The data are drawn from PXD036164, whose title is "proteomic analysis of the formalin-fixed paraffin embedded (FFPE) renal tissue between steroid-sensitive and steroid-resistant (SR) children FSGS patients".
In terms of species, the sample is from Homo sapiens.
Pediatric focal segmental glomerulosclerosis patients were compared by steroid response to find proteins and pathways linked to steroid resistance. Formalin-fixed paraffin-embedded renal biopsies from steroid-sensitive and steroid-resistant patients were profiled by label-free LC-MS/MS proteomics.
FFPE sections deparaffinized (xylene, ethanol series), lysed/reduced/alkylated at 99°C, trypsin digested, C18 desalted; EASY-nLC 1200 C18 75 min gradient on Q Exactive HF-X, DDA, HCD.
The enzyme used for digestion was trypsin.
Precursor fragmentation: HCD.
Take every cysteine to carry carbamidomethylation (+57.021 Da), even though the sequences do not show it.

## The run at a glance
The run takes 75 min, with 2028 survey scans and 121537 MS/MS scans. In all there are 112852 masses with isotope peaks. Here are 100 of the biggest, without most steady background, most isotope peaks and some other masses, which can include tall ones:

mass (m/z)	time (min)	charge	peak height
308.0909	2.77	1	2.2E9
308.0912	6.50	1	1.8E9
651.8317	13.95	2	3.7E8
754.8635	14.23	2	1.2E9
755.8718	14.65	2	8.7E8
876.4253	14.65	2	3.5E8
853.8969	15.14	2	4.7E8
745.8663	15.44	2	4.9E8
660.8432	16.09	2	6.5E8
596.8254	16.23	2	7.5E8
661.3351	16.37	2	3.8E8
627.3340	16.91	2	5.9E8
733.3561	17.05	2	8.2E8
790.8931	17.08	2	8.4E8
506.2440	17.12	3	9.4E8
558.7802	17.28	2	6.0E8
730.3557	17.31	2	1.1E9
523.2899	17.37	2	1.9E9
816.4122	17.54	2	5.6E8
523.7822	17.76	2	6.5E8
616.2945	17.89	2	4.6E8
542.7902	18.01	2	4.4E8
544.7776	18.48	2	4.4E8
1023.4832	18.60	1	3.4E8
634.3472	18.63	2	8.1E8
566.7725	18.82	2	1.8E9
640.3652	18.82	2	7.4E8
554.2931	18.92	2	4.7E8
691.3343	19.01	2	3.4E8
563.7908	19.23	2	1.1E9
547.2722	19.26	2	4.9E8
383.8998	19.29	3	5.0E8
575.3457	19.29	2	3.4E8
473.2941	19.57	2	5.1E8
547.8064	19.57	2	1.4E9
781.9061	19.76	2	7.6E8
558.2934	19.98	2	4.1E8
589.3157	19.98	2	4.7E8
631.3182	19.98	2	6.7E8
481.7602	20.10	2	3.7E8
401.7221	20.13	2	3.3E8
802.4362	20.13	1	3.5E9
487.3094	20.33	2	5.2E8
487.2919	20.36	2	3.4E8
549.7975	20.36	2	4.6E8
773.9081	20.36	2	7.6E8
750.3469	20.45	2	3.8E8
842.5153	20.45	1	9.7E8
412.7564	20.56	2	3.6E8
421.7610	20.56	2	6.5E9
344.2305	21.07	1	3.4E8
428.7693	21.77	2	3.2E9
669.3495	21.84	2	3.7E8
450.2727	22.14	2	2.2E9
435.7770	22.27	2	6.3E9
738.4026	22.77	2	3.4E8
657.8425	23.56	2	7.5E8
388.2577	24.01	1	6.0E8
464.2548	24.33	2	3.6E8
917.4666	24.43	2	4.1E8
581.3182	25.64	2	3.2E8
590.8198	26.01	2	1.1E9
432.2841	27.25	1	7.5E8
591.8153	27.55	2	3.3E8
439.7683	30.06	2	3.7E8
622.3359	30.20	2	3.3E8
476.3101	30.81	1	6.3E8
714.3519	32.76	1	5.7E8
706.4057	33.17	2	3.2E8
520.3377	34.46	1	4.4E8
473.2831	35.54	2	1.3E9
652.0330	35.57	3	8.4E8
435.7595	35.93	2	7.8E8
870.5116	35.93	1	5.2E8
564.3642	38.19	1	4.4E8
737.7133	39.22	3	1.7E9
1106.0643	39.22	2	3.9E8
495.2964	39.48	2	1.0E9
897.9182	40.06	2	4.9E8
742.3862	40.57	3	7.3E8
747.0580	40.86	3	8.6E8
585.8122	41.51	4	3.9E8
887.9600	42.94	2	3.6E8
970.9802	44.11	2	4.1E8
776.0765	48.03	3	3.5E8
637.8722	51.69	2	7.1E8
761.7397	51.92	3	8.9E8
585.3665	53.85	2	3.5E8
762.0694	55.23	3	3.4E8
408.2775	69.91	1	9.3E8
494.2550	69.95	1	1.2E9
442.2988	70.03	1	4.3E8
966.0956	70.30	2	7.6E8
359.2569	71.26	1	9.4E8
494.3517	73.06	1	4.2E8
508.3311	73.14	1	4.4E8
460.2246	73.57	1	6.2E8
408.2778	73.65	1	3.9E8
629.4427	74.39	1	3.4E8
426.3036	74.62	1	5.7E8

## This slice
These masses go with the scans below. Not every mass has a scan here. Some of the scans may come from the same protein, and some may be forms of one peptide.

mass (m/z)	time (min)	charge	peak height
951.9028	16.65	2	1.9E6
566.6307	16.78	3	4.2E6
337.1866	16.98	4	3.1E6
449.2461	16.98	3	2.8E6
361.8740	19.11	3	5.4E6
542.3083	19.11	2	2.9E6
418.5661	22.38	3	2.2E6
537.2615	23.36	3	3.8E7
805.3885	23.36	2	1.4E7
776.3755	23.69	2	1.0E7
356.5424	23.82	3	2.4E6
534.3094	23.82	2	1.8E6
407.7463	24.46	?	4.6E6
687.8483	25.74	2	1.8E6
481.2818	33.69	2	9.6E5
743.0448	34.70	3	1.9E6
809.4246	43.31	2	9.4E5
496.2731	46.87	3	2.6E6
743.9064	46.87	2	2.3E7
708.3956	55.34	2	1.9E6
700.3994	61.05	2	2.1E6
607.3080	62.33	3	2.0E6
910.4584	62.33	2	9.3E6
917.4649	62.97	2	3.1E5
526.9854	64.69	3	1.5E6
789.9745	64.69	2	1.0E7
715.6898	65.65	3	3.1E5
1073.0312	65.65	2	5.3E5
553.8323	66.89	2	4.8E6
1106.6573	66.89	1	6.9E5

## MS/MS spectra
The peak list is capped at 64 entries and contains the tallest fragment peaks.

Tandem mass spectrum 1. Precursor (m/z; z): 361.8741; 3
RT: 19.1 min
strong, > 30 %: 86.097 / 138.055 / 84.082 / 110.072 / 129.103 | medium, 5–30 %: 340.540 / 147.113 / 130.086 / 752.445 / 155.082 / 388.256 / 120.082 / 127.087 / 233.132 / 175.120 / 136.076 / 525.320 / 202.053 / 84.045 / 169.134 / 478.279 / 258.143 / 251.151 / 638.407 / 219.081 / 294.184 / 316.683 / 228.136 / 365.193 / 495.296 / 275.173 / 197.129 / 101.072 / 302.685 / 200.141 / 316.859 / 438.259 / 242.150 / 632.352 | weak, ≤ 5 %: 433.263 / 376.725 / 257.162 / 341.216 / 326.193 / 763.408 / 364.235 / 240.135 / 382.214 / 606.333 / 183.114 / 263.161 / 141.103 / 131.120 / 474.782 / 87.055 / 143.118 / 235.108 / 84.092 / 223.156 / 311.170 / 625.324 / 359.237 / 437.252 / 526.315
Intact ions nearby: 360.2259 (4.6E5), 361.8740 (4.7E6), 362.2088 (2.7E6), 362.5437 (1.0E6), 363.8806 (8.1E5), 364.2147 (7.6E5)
Peptide candidates:
1. AM(ox)INLHIQK - 99%
Peak labels: {"147.113": "y1", "275.173": "y2", "388.256": "y3", "525.320": "y4", "263.161": "y4++", "638.407": "y5", "752.445": "y6", "376.725": "y6++", "433.263": "y7++", "219.081": "b2", "129.103": "y1-H2O", "130.086": "y1-NH3", "257.162": "y2-H2O", "258.143": "y2-NH3", "155.082": "b2-CH4SO", "495.296": "b5-CH4SO", "632.352": "b6-CH4SO", "340.540": "p-CH4SO+++", "364.235": "int LHI", "365.193": "int NLH", "478.279": "int INLH", "84.045": "immonium Q-NH3", "84.082": "immonium K-NH3", "86.097": "immonium L/I", "87.055": "immonium N", "101.072": "immonium Q", "110.072": "immonium H"}

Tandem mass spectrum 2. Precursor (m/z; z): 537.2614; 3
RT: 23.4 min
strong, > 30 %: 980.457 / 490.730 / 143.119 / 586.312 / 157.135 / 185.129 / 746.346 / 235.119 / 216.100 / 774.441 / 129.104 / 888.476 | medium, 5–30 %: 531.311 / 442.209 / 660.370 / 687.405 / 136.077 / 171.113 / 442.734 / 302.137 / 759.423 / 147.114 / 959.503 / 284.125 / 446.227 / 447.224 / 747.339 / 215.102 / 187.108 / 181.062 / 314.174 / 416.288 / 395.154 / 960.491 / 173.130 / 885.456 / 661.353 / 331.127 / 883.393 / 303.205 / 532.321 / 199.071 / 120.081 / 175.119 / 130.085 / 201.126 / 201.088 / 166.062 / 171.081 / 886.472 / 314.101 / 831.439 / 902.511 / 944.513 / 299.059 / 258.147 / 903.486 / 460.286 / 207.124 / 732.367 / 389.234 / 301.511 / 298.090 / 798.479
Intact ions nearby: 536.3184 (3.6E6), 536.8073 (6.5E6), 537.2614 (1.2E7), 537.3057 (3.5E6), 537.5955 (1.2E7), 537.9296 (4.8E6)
Peptide candidates:
1. SQDVSIPHCPAGWR - 99%
Peak labels: {"175.119": "y1", "586.312": "y5", "746.346": "y6", "883.393": "y7", "442.209": "y7++", "980.457": "y8", "490.730": "y8++", "216.100": "b2", "331.127": "b3", "199.071": "b2-NH3", "314.101": "b3-NH3", "284.125": "int DVS-H2O", "302.137": "int DVS", "395.154": "int PHC"}

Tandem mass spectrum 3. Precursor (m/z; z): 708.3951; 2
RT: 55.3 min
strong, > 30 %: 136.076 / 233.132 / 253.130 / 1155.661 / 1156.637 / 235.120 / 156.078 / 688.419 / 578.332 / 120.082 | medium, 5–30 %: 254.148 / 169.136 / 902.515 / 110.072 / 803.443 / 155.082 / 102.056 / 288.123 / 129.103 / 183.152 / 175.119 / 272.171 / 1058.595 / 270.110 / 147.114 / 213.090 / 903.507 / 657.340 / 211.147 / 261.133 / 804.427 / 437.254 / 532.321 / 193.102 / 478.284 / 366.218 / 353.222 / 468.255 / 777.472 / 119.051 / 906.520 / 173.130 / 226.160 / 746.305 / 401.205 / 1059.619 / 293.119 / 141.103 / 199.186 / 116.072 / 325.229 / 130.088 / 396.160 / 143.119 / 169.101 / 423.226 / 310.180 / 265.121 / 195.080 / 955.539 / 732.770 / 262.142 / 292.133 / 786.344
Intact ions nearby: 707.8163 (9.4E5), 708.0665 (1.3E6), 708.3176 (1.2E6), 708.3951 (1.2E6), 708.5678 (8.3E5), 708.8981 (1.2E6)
Peptide candidates:
1. M(ox)IPGVVDGVFLPR - 99%
Peak labels: {"175.119": "y1", "272.171": "y2", "532.321": "y4", "688.419": "y6", "803.443": "y7", "902.515": "y8", "1058.595": "y10", "1155.661": "y11", "578.332": "y11++", "233.132": "a2", "353.222": "int PGVV", "120.082": "immonium F"}

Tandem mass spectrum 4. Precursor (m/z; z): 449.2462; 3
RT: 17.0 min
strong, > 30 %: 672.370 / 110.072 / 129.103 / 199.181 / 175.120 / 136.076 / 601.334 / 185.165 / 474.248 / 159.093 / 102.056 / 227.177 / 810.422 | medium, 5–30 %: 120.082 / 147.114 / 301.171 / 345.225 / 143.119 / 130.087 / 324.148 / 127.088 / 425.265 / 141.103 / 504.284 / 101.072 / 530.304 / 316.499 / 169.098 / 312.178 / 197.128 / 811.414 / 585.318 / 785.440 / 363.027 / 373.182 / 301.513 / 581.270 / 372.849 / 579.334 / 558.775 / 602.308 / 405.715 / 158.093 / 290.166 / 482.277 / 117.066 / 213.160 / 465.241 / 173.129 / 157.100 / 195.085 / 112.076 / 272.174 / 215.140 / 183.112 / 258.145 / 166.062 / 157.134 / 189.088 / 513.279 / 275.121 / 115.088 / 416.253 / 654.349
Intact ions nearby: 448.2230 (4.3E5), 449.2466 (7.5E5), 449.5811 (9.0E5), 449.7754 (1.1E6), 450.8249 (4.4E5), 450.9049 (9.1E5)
Peptide candidates: not identified

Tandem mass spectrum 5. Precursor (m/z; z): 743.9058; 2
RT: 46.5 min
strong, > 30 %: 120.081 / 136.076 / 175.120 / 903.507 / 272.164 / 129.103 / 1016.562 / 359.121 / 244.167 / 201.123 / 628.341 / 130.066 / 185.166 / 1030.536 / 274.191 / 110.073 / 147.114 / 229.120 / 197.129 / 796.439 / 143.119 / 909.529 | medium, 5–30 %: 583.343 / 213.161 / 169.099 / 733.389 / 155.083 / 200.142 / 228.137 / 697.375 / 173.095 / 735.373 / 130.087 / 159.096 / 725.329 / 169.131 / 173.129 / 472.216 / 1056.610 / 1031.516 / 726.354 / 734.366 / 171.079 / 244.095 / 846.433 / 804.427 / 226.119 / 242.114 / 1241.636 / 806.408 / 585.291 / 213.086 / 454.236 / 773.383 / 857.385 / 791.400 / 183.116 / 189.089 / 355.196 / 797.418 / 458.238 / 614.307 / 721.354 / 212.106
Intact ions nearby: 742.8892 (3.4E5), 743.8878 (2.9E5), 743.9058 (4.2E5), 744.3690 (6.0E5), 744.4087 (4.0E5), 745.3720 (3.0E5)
Peptide candidates:
1. STAGNFLVNPLEPK - 90%
Peak labels: {"147.114": "y1", "244.167": "y2", "583.343": "y5", "697.375": "y6", "909.529": "y8", "1056.610": "y9", "189.089": "b2", "129.103": "y1-H2O", "130.087": "y1-NH3", "355.196": "y3-H2O", "171.079": "b2-H2O", "242.114": "b3-H2O", "773.383": "b8-NH3", "735.373": "p-NH3++", "120.081": "immonium F"}

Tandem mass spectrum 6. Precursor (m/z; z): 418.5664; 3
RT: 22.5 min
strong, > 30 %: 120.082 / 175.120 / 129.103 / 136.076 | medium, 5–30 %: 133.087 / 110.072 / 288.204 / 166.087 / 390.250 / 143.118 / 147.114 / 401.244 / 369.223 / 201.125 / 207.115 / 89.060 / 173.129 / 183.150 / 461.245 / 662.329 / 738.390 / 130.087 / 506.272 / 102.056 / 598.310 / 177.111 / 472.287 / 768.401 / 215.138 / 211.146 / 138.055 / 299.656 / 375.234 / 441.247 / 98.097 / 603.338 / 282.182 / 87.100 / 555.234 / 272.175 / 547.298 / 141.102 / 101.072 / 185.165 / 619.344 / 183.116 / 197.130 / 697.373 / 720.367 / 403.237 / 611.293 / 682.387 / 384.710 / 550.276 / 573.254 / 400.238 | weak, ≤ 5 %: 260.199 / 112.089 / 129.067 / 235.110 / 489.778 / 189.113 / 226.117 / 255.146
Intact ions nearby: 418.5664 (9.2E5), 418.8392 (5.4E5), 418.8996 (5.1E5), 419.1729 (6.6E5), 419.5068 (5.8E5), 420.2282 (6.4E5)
Peptide candidates:
1. AGFPLAVHSGAAR - 99%
Peak labels: {"175.120": "y1", "461.245": "y5", "598.310": "y6", "299.656": "y6++", "697.373": "y7", "768.401": "y8", "384.710": "y8++", "441.247": "y9++", "489.778": "y10++", "129.067": "b2", "101.072": "a2", "282.182": "int PLA", "110.072": "immonium H", "120.082": "immonium F"}

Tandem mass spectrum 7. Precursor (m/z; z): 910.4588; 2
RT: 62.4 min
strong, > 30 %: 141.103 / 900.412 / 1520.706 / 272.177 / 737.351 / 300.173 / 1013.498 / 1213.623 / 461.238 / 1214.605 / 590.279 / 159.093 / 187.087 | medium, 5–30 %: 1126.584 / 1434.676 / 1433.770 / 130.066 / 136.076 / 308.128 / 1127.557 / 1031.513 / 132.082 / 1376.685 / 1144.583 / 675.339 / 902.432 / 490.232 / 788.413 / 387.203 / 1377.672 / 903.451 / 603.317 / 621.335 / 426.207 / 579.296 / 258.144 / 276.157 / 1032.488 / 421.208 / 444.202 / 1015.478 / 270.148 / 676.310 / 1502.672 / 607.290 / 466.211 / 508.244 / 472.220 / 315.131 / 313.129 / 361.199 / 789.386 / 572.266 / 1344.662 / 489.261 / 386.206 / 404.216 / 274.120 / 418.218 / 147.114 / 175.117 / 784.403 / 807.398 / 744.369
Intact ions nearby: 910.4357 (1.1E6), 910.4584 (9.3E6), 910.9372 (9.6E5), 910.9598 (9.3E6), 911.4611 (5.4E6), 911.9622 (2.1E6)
Peptide candidates:
1. LWSGYSLLYFEGQEK - 99%
Peak labels: {"147.114": "y1", "276.157": "y2", "404.216": "y3", "461.238": "y4", "590.279": "y5", "737.351": "y6", "900.412": "y7", "1013.498": "y8", "1126.584": "y9", "1213.623": "y10", "1376.685": "y11", "300.173": "b2", "387.203": "b3", "607.290": "b5", "258.144": "y2-H2O", "386.206": "y3-H2O", "572.266": "y5-H2O", "676.310": "b6-H2O", "272.177": "a2", "579.296": "a5", "274.120": "int WS", "308.128": "int SGY", "315.131": "int EGQ", "421.208": "int GYSL", "136.076": "immonium Y", "159.093": "immonium W"}
Probable co-eluting peptide: MTDQEAIQDLWQWR, 2+, precursor 910.44. Ions: y2 361.199, y3 489.261, y4 675.339, y6 903.451, y7 1031.513

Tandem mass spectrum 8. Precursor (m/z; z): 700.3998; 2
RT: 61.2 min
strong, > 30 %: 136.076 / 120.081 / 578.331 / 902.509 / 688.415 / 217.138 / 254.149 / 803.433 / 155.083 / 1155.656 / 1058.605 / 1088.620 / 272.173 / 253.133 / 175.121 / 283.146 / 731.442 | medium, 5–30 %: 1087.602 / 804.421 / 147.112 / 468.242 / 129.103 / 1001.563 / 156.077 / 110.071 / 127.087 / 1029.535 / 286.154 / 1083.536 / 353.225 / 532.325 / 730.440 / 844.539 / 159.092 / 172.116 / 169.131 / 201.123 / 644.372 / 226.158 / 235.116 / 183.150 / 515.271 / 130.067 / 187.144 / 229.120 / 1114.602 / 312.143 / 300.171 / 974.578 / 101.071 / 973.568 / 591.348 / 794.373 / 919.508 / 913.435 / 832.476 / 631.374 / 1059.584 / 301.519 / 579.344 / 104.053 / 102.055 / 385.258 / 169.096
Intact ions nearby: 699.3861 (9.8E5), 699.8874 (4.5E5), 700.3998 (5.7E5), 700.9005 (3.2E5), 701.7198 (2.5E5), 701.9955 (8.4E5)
Relative to scan 3, this peptide measures about 15.99 Da lighter. Shared peaks include scan 3's y2, y4, y6, y7, y8, y10, y11 and y11++.
Peptide candidates:
1. MIPGVVDGVFLPR - 99%
Peak labels: {"175.121": "y1", "272.173": "y2", "385.258": "y3", "532.325": "y4", "688.415": "y6", "803.433": "y7", "902.509": "y8", "1001.563": "y9", "1058.605": "y10", "1155.656": "y11", "578.331": "y11++", "217.138": "a2", "254.149": "int PGV", "104.053": "immonium M", "120.081": "immonium F"}

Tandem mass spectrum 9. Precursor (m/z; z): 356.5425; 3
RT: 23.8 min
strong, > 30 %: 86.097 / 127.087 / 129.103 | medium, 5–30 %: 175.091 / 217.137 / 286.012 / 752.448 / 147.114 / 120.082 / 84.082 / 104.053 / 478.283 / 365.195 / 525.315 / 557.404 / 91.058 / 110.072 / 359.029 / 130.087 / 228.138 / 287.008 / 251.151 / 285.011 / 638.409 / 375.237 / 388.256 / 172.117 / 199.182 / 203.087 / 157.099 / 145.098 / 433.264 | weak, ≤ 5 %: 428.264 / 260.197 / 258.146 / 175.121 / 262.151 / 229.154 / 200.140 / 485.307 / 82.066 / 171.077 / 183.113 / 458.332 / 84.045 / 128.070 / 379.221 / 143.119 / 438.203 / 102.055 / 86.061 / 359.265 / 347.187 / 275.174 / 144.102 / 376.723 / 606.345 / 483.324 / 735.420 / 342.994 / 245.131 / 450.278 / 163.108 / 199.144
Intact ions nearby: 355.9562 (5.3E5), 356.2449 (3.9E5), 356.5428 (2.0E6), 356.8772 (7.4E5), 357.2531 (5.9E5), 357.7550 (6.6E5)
Relative to scan 1, the neutral mass is about 15.99 Da lighter. Recurring here: that scan's y1, y2, y3, y4, y5, y6, y6++ and y7++. Shifted by that mass: that scan's b2 to 203.087.
Peptide candidates:
1. AMINLHIQK - 99%
Peak labels: {"147.114": "y1", "275.174": "y2", "388.256": "y3", "525.315": "y4", "638.409": "y5", "752.448": "y6", "376.723": "y6++", "433.264": "y7++", "203.087": "b2", "129.103": "y1-H2O", "130.087": "y1-NH3", "258.146": "y2-NH3", "735.420": "y6-NH3", "175.091": "a2", "365.195": "int NLH", "478.283": "int INLH", "84.045": "immonium Q-NH3", "84.082": "immonium K-NH3", "86.097": "immonium L/I", "104.053": "immonium M", "110.072": "immonium H"}

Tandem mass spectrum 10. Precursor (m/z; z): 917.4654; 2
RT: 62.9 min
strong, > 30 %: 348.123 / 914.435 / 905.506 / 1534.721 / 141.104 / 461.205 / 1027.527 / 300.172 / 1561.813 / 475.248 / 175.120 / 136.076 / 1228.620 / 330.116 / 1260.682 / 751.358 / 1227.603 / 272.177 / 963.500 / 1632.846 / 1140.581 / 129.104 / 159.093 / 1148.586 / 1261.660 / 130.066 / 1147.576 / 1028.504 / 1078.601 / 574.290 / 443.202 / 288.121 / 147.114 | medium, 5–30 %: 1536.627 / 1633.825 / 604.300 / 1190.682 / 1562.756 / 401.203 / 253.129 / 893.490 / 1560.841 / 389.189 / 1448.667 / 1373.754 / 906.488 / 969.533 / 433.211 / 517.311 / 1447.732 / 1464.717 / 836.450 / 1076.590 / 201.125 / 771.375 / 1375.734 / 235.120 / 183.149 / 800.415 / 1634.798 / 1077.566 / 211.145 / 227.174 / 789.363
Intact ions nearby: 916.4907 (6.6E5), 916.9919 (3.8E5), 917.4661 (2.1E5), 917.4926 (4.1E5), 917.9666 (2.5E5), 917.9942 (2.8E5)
Against scan 7, the neutral mass is about 14.01 Da heavier. Recurring here: scan 7's b2 and y1. Moved by the same mass: scan 7's y4 to 475.248, y5 to 604.300, y6 to 751.358, y7 to 914.435, y8 to 1027.527.
Peptide candidates:
1. LWSGYSLLYFEGQE(me)K - 85%
2. anything else - 15%
Peak labels: {"147.114": "y1", "475.248": "y4", "604.300": "y5", "751.358": "y6", "914.435": "y7", "1027.527": "y8", "1140.581": "y9", "1227.603": "y10", "1447.732": "y12", "1534.721": "y13", "300.172": "b2", "129.104": "y1-H2O", "401.203": "y3-NH3", "272.177": "a2", "136.076": "immonium Y", "159.093": "immonium W"}

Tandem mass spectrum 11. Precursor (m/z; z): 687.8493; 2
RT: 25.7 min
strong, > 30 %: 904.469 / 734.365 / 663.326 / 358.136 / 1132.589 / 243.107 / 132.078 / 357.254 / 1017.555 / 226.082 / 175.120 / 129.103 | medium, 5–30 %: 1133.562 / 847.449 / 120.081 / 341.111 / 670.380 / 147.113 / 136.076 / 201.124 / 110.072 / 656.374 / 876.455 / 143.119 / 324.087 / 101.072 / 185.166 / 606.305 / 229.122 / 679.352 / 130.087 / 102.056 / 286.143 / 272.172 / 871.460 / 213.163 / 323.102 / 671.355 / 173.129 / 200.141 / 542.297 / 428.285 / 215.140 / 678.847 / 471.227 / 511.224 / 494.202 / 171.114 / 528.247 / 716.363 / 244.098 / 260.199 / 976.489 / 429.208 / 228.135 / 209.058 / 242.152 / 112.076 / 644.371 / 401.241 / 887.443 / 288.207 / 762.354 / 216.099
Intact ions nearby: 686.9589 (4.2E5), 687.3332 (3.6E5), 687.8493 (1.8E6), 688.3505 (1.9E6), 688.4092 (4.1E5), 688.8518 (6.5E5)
Peptide candidates:
1. NQDLGLAGSCLAR - 99%
Peak labels: {"175.120": "y1", "606.305": "y5", "663.326": "y6", "734.365": "y7", "847.449": "y8", "904.469": "y9", "1017.555": "y10", "1132.589": "y11", "243.107": "b2", "358.136": "b3", "471.227": "b4", "528.247": "b5", "887.443": "y9-NH3", "226.082": "b2-NH3", "341.111": "b3-NH3", "678.847": "p-H2O++", "143.119": "int LG-CO", "171.114": "int LG", "216.099": "int AGS", "242.152": "int GLA", "286.143": "int DLG", "101.072": "immonium Q", "679.352": "p-H2O++ M+1"}

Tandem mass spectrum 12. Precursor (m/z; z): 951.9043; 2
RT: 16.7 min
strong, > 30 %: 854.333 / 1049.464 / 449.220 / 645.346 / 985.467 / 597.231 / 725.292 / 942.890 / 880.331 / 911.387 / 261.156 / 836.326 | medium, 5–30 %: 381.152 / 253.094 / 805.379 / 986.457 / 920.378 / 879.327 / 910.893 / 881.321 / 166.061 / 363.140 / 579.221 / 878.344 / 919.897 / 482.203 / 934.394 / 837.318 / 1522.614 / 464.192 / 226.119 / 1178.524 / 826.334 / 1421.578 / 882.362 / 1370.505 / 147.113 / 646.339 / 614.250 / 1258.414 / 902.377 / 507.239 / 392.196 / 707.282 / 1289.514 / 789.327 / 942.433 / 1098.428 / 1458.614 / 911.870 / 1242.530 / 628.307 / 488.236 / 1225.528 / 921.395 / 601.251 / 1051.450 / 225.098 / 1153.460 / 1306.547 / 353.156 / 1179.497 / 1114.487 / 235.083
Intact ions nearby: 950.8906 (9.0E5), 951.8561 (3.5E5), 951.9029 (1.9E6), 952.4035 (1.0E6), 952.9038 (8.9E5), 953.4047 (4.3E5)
Peptide candidates:
1. (fo)-HSQTDQEPM(ox)CPVGMNK - 55%
2. (fo)-HSQTDQEP(ox)MCPVGMNK - 35%
Peak labels, assuming the first: {"147.113": "y1", "261.156": "y2", "392.196": "y3", "449.220": "y4", "645.346": "y6", "805.379": "y7", "1049.464": "y9", "1306.547": "y11", "1421.578": "y12", "1522.614": "y13", "166.061": "b1", "253.094": "b2", "381.152": "b3", "482.203": "b4", "597.231": "b5", "725.292": "b6", "854.333": "b7", "1098.428": "b9", "628.307": "y6-NH3", "985.467": "y9-CH4SO", "1289.514": "y11-NH3", "235.083": "b2-H2O", "363.140": "b3-H2O", "464.192": "b4-H2O", "579.221": "b5-H2O", "707.282": "b6-H2O", "836.326": "b7-H2O", "837.318": "b7-NH3", "225.098": "a2", "353.156": "a3", "826.334": "a7", "919.897": "p-CH4SO++", "942.890": "p-H2O++", "601.251": "int PM(ox)CPV"}

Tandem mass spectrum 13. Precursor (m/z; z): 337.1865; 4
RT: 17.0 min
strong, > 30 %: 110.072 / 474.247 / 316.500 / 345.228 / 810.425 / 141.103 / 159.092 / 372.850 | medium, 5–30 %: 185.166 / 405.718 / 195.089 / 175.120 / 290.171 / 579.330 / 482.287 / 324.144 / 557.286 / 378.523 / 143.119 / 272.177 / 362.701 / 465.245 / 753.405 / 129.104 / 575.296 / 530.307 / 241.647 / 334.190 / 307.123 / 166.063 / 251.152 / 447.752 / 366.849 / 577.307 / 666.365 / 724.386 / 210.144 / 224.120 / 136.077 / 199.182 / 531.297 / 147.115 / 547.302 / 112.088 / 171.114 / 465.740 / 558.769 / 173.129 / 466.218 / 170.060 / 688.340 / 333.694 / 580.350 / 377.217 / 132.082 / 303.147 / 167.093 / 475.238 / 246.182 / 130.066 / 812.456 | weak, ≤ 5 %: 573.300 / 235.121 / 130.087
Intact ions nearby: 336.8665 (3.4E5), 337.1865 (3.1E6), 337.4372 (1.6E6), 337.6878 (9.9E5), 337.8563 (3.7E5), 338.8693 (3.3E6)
Peptide candidates:
1. VIWHGSSPHGVR(me) - 35%
2. anything else - 65%
Peak labels: {"345.228": "y3", "482.287": "y4", "241.647": "y4++", "579.330": "y5", "290.171": "y5++", "666.365": "y6", "333.694": "y6++", "753.405": "y7", "810.425": "y8", "405.718": "y8++", "474.247": "y9++", "316.500": "y9+++", "378.523": "y10+++", "465.245": "y9-H2O++", "465.740": "y9-NH3++", "558.769": "y10-NH3++", "185.166": "a2", "167.093": "int HG-CO", "195.089": "int HG", "235.121": "int PH", "110.072": "immonium H", "159.092": "immonium W"}

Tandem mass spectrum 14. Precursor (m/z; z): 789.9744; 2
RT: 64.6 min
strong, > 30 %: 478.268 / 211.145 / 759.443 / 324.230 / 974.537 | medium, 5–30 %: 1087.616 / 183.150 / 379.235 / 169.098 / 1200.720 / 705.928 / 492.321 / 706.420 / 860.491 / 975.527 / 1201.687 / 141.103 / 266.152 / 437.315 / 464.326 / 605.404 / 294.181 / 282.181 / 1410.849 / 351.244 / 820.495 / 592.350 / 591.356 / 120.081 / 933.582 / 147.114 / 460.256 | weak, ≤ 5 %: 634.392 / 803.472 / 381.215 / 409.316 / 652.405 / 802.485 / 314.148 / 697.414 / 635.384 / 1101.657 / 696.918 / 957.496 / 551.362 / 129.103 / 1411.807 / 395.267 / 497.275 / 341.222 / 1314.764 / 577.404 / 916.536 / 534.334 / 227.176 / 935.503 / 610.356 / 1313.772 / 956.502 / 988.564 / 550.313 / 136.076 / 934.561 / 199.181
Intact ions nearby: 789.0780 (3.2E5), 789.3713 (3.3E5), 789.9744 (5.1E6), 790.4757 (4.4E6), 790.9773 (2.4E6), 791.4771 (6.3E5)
Peptide candidates:
1. PAPLLLNTPAIPSFK - 99%
Peak labels: {"147.114": "y1", "294.181": "y2", "381.215": "y3", "478.268": "y4", "591.356": "y5", "759.443": "y7", "860.491": "y8", "974.537": "y9", "1087.616": "y10", "1200.720": "y11", "1313.772": "y12", "1410.849": "y13", "705.928": "y13++", "169.098": "b2", "266.152": "b3", "379.235": "b4", "492.321": "b5", "605.404": "b6", "820.495": "b8", "1101.657": "b11", "129.103": "y1-H2O", "460.256": "y4-H2O", "957.496": "y9-NH3", "592.350": "y11-NH3++", "696.918": "y13-H2O++", "697.414": "y13-NH3++", "802.485": "b8-H2O", "803.472": "b8-NH3", "141.103": "a2", "464.326": "a5", "183.150": "int PL-CO", "199.181": "int LL-CO", "211.145": "int PL", "227.176": "int LL", "282.181": "int APL", "324.230": "int PLL", "341.222": "int LLN", "395.267": "int APLL", "437.315": "int PLLL", "551.362": "int PLLLN", "652.405": "int PLLLNT", "120.081": "immonium F", "1314.764": "y12 M+1"}

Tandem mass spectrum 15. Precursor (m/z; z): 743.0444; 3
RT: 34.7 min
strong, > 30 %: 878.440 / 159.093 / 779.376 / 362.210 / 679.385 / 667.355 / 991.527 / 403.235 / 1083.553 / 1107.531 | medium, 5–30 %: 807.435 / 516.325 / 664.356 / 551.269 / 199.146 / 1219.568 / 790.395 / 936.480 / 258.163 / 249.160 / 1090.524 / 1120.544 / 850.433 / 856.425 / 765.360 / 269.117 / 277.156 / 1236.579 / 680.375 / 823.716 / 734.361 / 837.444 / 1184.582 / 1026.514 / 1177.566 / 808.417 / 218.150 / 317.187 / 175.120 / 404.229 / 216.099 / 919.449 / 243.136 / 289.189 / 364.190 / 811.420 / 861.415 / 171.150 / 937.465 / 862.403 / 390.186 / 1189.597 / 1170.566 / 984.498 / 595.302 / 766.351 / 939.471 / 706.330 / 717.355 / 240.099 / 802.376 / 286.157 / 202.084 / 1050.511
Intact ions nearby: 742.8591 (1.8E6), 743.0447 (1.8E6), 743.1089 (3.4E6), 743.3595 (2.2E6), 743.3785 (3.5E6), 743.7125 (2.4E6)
Peptide candidates: no reliable match

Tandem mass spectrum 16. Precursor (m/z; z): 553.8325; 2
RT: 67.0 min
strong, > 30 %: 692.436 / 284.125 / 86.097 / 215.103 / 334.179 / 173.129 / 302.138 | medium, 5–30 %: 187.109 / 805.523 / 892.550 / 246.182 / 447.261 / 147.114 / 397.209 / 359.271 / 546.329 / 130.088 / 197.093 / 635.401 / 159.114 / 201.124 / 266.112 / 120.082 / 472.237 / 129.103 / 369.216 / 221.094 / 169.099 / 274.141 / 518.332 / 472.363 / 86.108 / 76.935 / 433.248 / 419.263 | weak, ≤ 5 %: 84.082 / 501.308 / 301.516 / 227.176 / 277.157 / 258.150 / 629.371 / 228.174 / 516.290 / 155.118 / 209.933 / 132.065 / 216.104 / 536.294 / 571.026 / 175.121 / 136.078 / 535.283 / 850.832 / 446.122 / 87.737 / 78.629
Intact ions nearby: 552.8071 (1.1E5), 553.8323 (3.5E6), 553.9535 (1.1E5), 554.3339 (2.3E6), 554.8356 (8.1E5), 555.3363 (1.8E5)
Peptide candidates:
1. (fo)-SVSIGYLLVK - 90%
Peak labels: {"147.114": "y1", "246.182": "y2", "359.271": "y3", "635.401": "y5", "692.436": "y6", "805.523": "y7", "892.550": "y8", "215.103": "b2", "302.138": "b3", "472.237": "b5", "129.103": "y1-H2O", "130.088": "y1-NH3", "197.093": "b2-H2O", "284.125": "b3-H2O", "397.209": "b4-H2O", "187.109": "a2", "274.141": "a3", "173.129": "int SI-CO", "201.124": "int SI", "221.094": "int GY", "227.176": "int LL", "277.157": "int YL", "334.179": "int IGY", "447.261": "int IGYL", "84.082": "immonium K-NH3", "86.097": "immonium L/I", "136.078": "immonium Y"}

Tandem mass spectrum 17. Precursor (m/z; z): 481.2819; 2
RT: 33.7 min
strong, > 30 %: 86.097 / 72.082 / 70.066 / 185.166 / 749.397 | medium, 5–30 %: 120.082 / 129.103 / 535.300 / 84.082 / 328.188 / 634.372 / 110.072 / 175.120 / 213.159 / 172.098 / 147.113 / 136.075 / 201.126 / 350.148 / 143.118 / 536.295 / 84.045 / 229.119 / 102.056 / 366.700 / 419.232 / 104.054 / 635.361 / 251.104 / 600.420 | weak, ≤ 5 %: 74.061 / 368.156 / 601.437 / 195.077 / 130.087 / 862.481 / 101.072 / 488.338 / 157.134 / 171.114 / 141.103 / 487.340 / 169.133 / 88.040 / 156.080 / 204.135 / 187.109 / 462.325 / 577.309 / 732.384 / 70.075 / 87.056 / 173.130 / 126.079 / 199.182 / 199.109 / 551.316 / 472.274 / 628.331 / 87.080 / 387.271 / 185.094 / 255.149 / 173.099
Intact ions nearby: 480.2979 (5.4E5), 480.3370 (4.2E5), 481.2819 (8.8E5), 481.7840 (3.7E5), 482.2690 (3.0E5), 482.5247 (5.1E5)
Peptide candidates:
1. VLDVGFVGR - 98%
Peak labels: {"175.120": "y1", "535.300": "y5", "634.372": "y6", "749.397": "y7", "862.481": "y8", "213.159": "b2", "328.188": "b3", "185.166": "a2", "472.274": "p-H2O++", "229.119": "int LD", "72.082": "immonium V", "86.097": "immonium L/I", "88.040": "immonium D", "120.082": "immonium F"}

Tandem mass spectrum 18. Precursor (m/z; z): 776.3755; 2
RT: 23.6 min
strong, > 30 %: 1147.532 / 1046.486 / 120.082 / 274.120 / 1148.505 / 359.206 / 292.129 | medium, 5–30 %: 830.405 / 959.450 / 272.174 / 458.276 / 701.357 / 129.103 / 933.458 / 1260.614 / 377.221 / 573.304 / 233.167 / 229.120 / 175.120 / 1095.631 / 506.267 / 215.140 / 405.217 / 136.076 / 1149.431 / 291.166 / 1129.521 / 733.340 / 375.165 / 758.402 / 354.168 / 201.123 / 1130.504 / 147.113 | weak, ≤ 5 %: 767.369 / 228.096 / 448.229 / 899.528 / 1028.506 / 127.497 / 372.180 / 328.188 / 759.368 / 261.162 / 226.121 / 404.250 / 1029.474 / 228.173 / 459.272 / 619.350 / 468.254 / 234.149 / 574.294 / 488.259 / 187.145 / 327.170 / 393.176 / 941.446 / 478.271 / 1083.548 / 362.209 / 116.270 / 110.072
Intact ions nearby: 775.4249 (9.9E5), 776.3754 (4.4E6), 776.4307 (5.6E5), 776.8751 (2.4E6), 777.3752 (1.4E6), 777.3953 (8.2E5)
Peptide candidates:
1. GSFITSEEQDVSPR - 99%
Peak labels: {"175.120": "y1", "272.174": "y2", "359.206": "y3", "458.276": "y4", "573.304": "y5", "701.357": "y6", "830.405": "y7", "959.450": "y8", "1046.486": "y9", "1147.532": "y10", "1260.614": "y11", "292.129": "b3", "405.217": "b4", "506.267": "b5", "941.446": "y8-H2O", "1129.521": "y10-H2O", "1130.504": "y10-NH3", "274.120": "b3-H2O", "488.259": "b5-H2O", "377.221": "a4", "478.271": "a5", "767.369": "p-H2O++", "187.145": "int IT-CO", "215.140": "int IT", "233.167": "int FI-CO", "261.162": "int FI", "362.209": "int FIT", "120.082": "immonium F"}

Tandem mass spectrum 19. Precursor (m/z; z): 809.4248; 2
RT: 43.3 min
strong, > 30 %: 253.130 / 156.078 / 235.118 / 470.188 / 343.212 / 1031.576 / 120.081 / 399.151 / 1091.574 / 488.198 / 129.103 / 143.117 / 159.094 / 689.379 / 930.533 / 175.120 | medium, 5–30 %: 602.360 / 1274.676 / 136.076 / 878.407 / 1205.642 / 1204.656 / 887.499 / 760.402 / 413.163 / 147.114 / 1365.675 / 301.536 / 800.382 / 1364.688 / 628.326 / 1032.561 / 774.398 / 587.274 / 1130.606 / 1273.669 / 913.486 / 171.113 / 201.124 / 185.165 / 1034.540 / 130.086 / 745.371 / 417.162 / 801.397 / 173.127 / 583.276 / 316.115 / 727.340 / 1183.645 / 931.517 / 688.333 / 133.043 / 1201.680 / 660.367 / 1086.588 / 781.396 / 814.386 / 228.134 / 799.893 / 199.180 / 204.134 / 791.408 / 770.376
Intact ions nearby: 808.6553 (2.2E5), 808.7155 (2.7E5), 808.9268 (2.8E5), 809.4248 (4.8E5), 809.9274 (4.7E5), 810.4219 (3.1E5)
Peptide candidates:
1. (fo)-TADTAVTGLASPLSTGK - 90%
Peak labels: {"147.114": "y1", "204.134": "y2", "602.360": "y6", "689.379": "y7", "930.533": "y10", "1031.576": "y11", "1201.680": "y13", "316.115": "b3", "417.162": "b4", "488.198": "b5", "587.274": "b6", "129.103": "y1-H2O", "130.086": "y1-NH3", "913.486": "y10-NH3", "399.151": "b4-H2O", "470.188": "b5-H2O", "727.340": "b8-H2O"}

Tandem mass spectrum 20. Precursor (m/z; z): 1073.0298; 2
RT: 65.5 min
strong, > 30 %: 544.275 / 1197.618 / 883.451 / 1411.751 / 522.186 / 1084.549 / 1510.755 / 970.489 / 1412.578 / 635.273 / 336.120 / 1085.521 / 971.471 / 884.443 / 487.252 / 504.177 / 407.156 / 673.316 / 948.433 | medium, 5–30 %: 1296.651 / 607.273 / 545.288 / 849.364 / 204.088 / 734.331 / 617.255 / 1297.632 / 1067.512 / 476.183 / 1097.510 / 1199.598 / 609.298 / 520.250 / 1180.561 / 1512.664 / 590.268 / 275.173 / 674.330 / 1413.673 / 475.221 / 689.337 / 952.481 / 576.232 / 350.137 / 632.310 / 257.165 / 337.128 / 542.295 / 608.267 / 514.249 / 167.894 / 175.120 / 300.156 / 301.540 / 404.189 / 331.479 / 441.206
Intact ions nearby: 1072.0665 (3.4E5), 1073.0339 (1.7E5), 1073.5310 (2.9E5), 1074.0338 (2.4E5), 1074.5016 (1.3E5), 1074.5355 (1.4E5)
Peptide candidates:
1. DGYADIVDVLNSPLEGPDQK - 99%
Peak labels: {"275.173": "y2", "487.252": "y4", "544.275": "y5", "673.316": "y6", "883.451": "y8", "970.489": "y9", "1084.549": "y10", "1197.618": "y11", "1510.755": "y14", "336.120": "b3", "407.156": "b4", "522.186": "b5", "635.273": "b6", "734.331": "b7", "849.364": "b8", "948.433": "b9", "952.481": "y9-H2O", "1067.512": "y10-NH3", "504.177": "b5-H2O", "617.255": "b6-H2O", "607.273": "a6", "300.156": "int ADI", "350.137": "int YAD"}

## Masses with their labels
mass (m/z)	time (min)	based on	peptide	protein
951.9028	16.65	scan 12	(fo)-HSQTDQEPM(ox)CPVGMNK (site uncertain)	COL4A2
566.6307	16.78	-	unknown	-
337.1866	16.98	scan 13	VIWHGSSPHGVR(me) (only a guess)	COL15A1, if the peptide is right
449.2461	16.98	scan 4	unknown	-
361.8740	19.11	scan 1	AM(ox)INLHIQK	CISD1
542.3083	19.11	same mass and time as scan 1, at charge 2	AM(ox)INLHIQK	CISD1
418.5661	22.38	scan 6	AGFPLAVHSGAAR	PECR
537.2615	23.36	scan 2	SQDVSIPHCPAGWR	COL4A2
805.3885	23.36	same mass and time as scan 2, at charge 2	SQDVSIPHCPAGWR	COL4A2
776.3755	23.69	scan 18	GSFITSEEQDVSPR	AMACR
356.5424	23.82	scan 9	AMINLHIQK	CISD1
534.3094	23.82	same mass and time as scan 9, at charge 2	AMINLHIQK	CISD1
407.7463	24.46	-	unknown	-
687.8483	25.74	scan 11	NQDLGLAGSCLAR	COL4A2
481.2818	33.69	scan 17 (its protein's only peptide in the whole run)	VLDVGFVGR	TIMM29 (rests on one peptide)
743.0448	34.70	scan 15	unknown	-
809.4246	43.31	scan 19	(fo)-TADTAVTGLASPLSTGK	COL15A1
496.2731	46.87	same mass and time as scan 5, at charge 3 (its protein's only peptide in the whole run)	STAGNFLVNPLEPK	SRPK1 (rests on one peptide)
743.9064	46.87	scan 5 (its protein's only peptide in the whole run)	STAGNFLVNPLEPK	SRPK1 (rests on one peptide)
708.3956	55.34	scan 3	M(ox)IPGVVDGVFLPR	CES2
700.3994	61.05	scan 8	MIPGVVDGVFLPR	CES2
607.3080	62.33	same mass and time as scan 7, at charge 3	LWSGYSLLYFEGQEK	COL4A2
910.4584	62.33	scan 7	LWSGYSLLYFEGQEK	COL4A2
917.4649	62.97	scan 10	LWSGYSLLYFEGQE(me)K	COL4A2
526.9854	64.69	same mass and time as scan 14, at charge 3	PAPLLLNTPAIPSFK	AMACR
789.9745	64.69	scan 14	PAPLLLNTPAIPSFK	AMACR
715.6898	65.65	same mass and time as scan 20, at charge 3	DGYADIVDVLNSPLEGPDQK	ACOT1 (or a close relative)
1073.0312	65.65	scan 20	DGYADIVDVLNSPLEGPDQK	ACOT1 (or a close relative)
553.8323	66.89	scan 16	(fo)-SVSIGYLLVK	COL4A2
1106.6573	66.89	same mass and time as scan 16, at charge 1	(fo)-SVSIGYLLVK	COL4A2

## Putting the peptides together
- Scans 2, 7, 10, 11, 12 and 16: 5 peptides of Collagen alpha-2(IV) chain (COL4A2, P08572). These scans cover residues 1485-1525, 1528-1540 and 1604-1617 of its 1712 residues.
- Scans 14 and 18: 2 peptides of Alpha-methylacyl-CoA racemase (AMACR, Q9UHK6). These scans cover residues 313-341 of its 382 residues.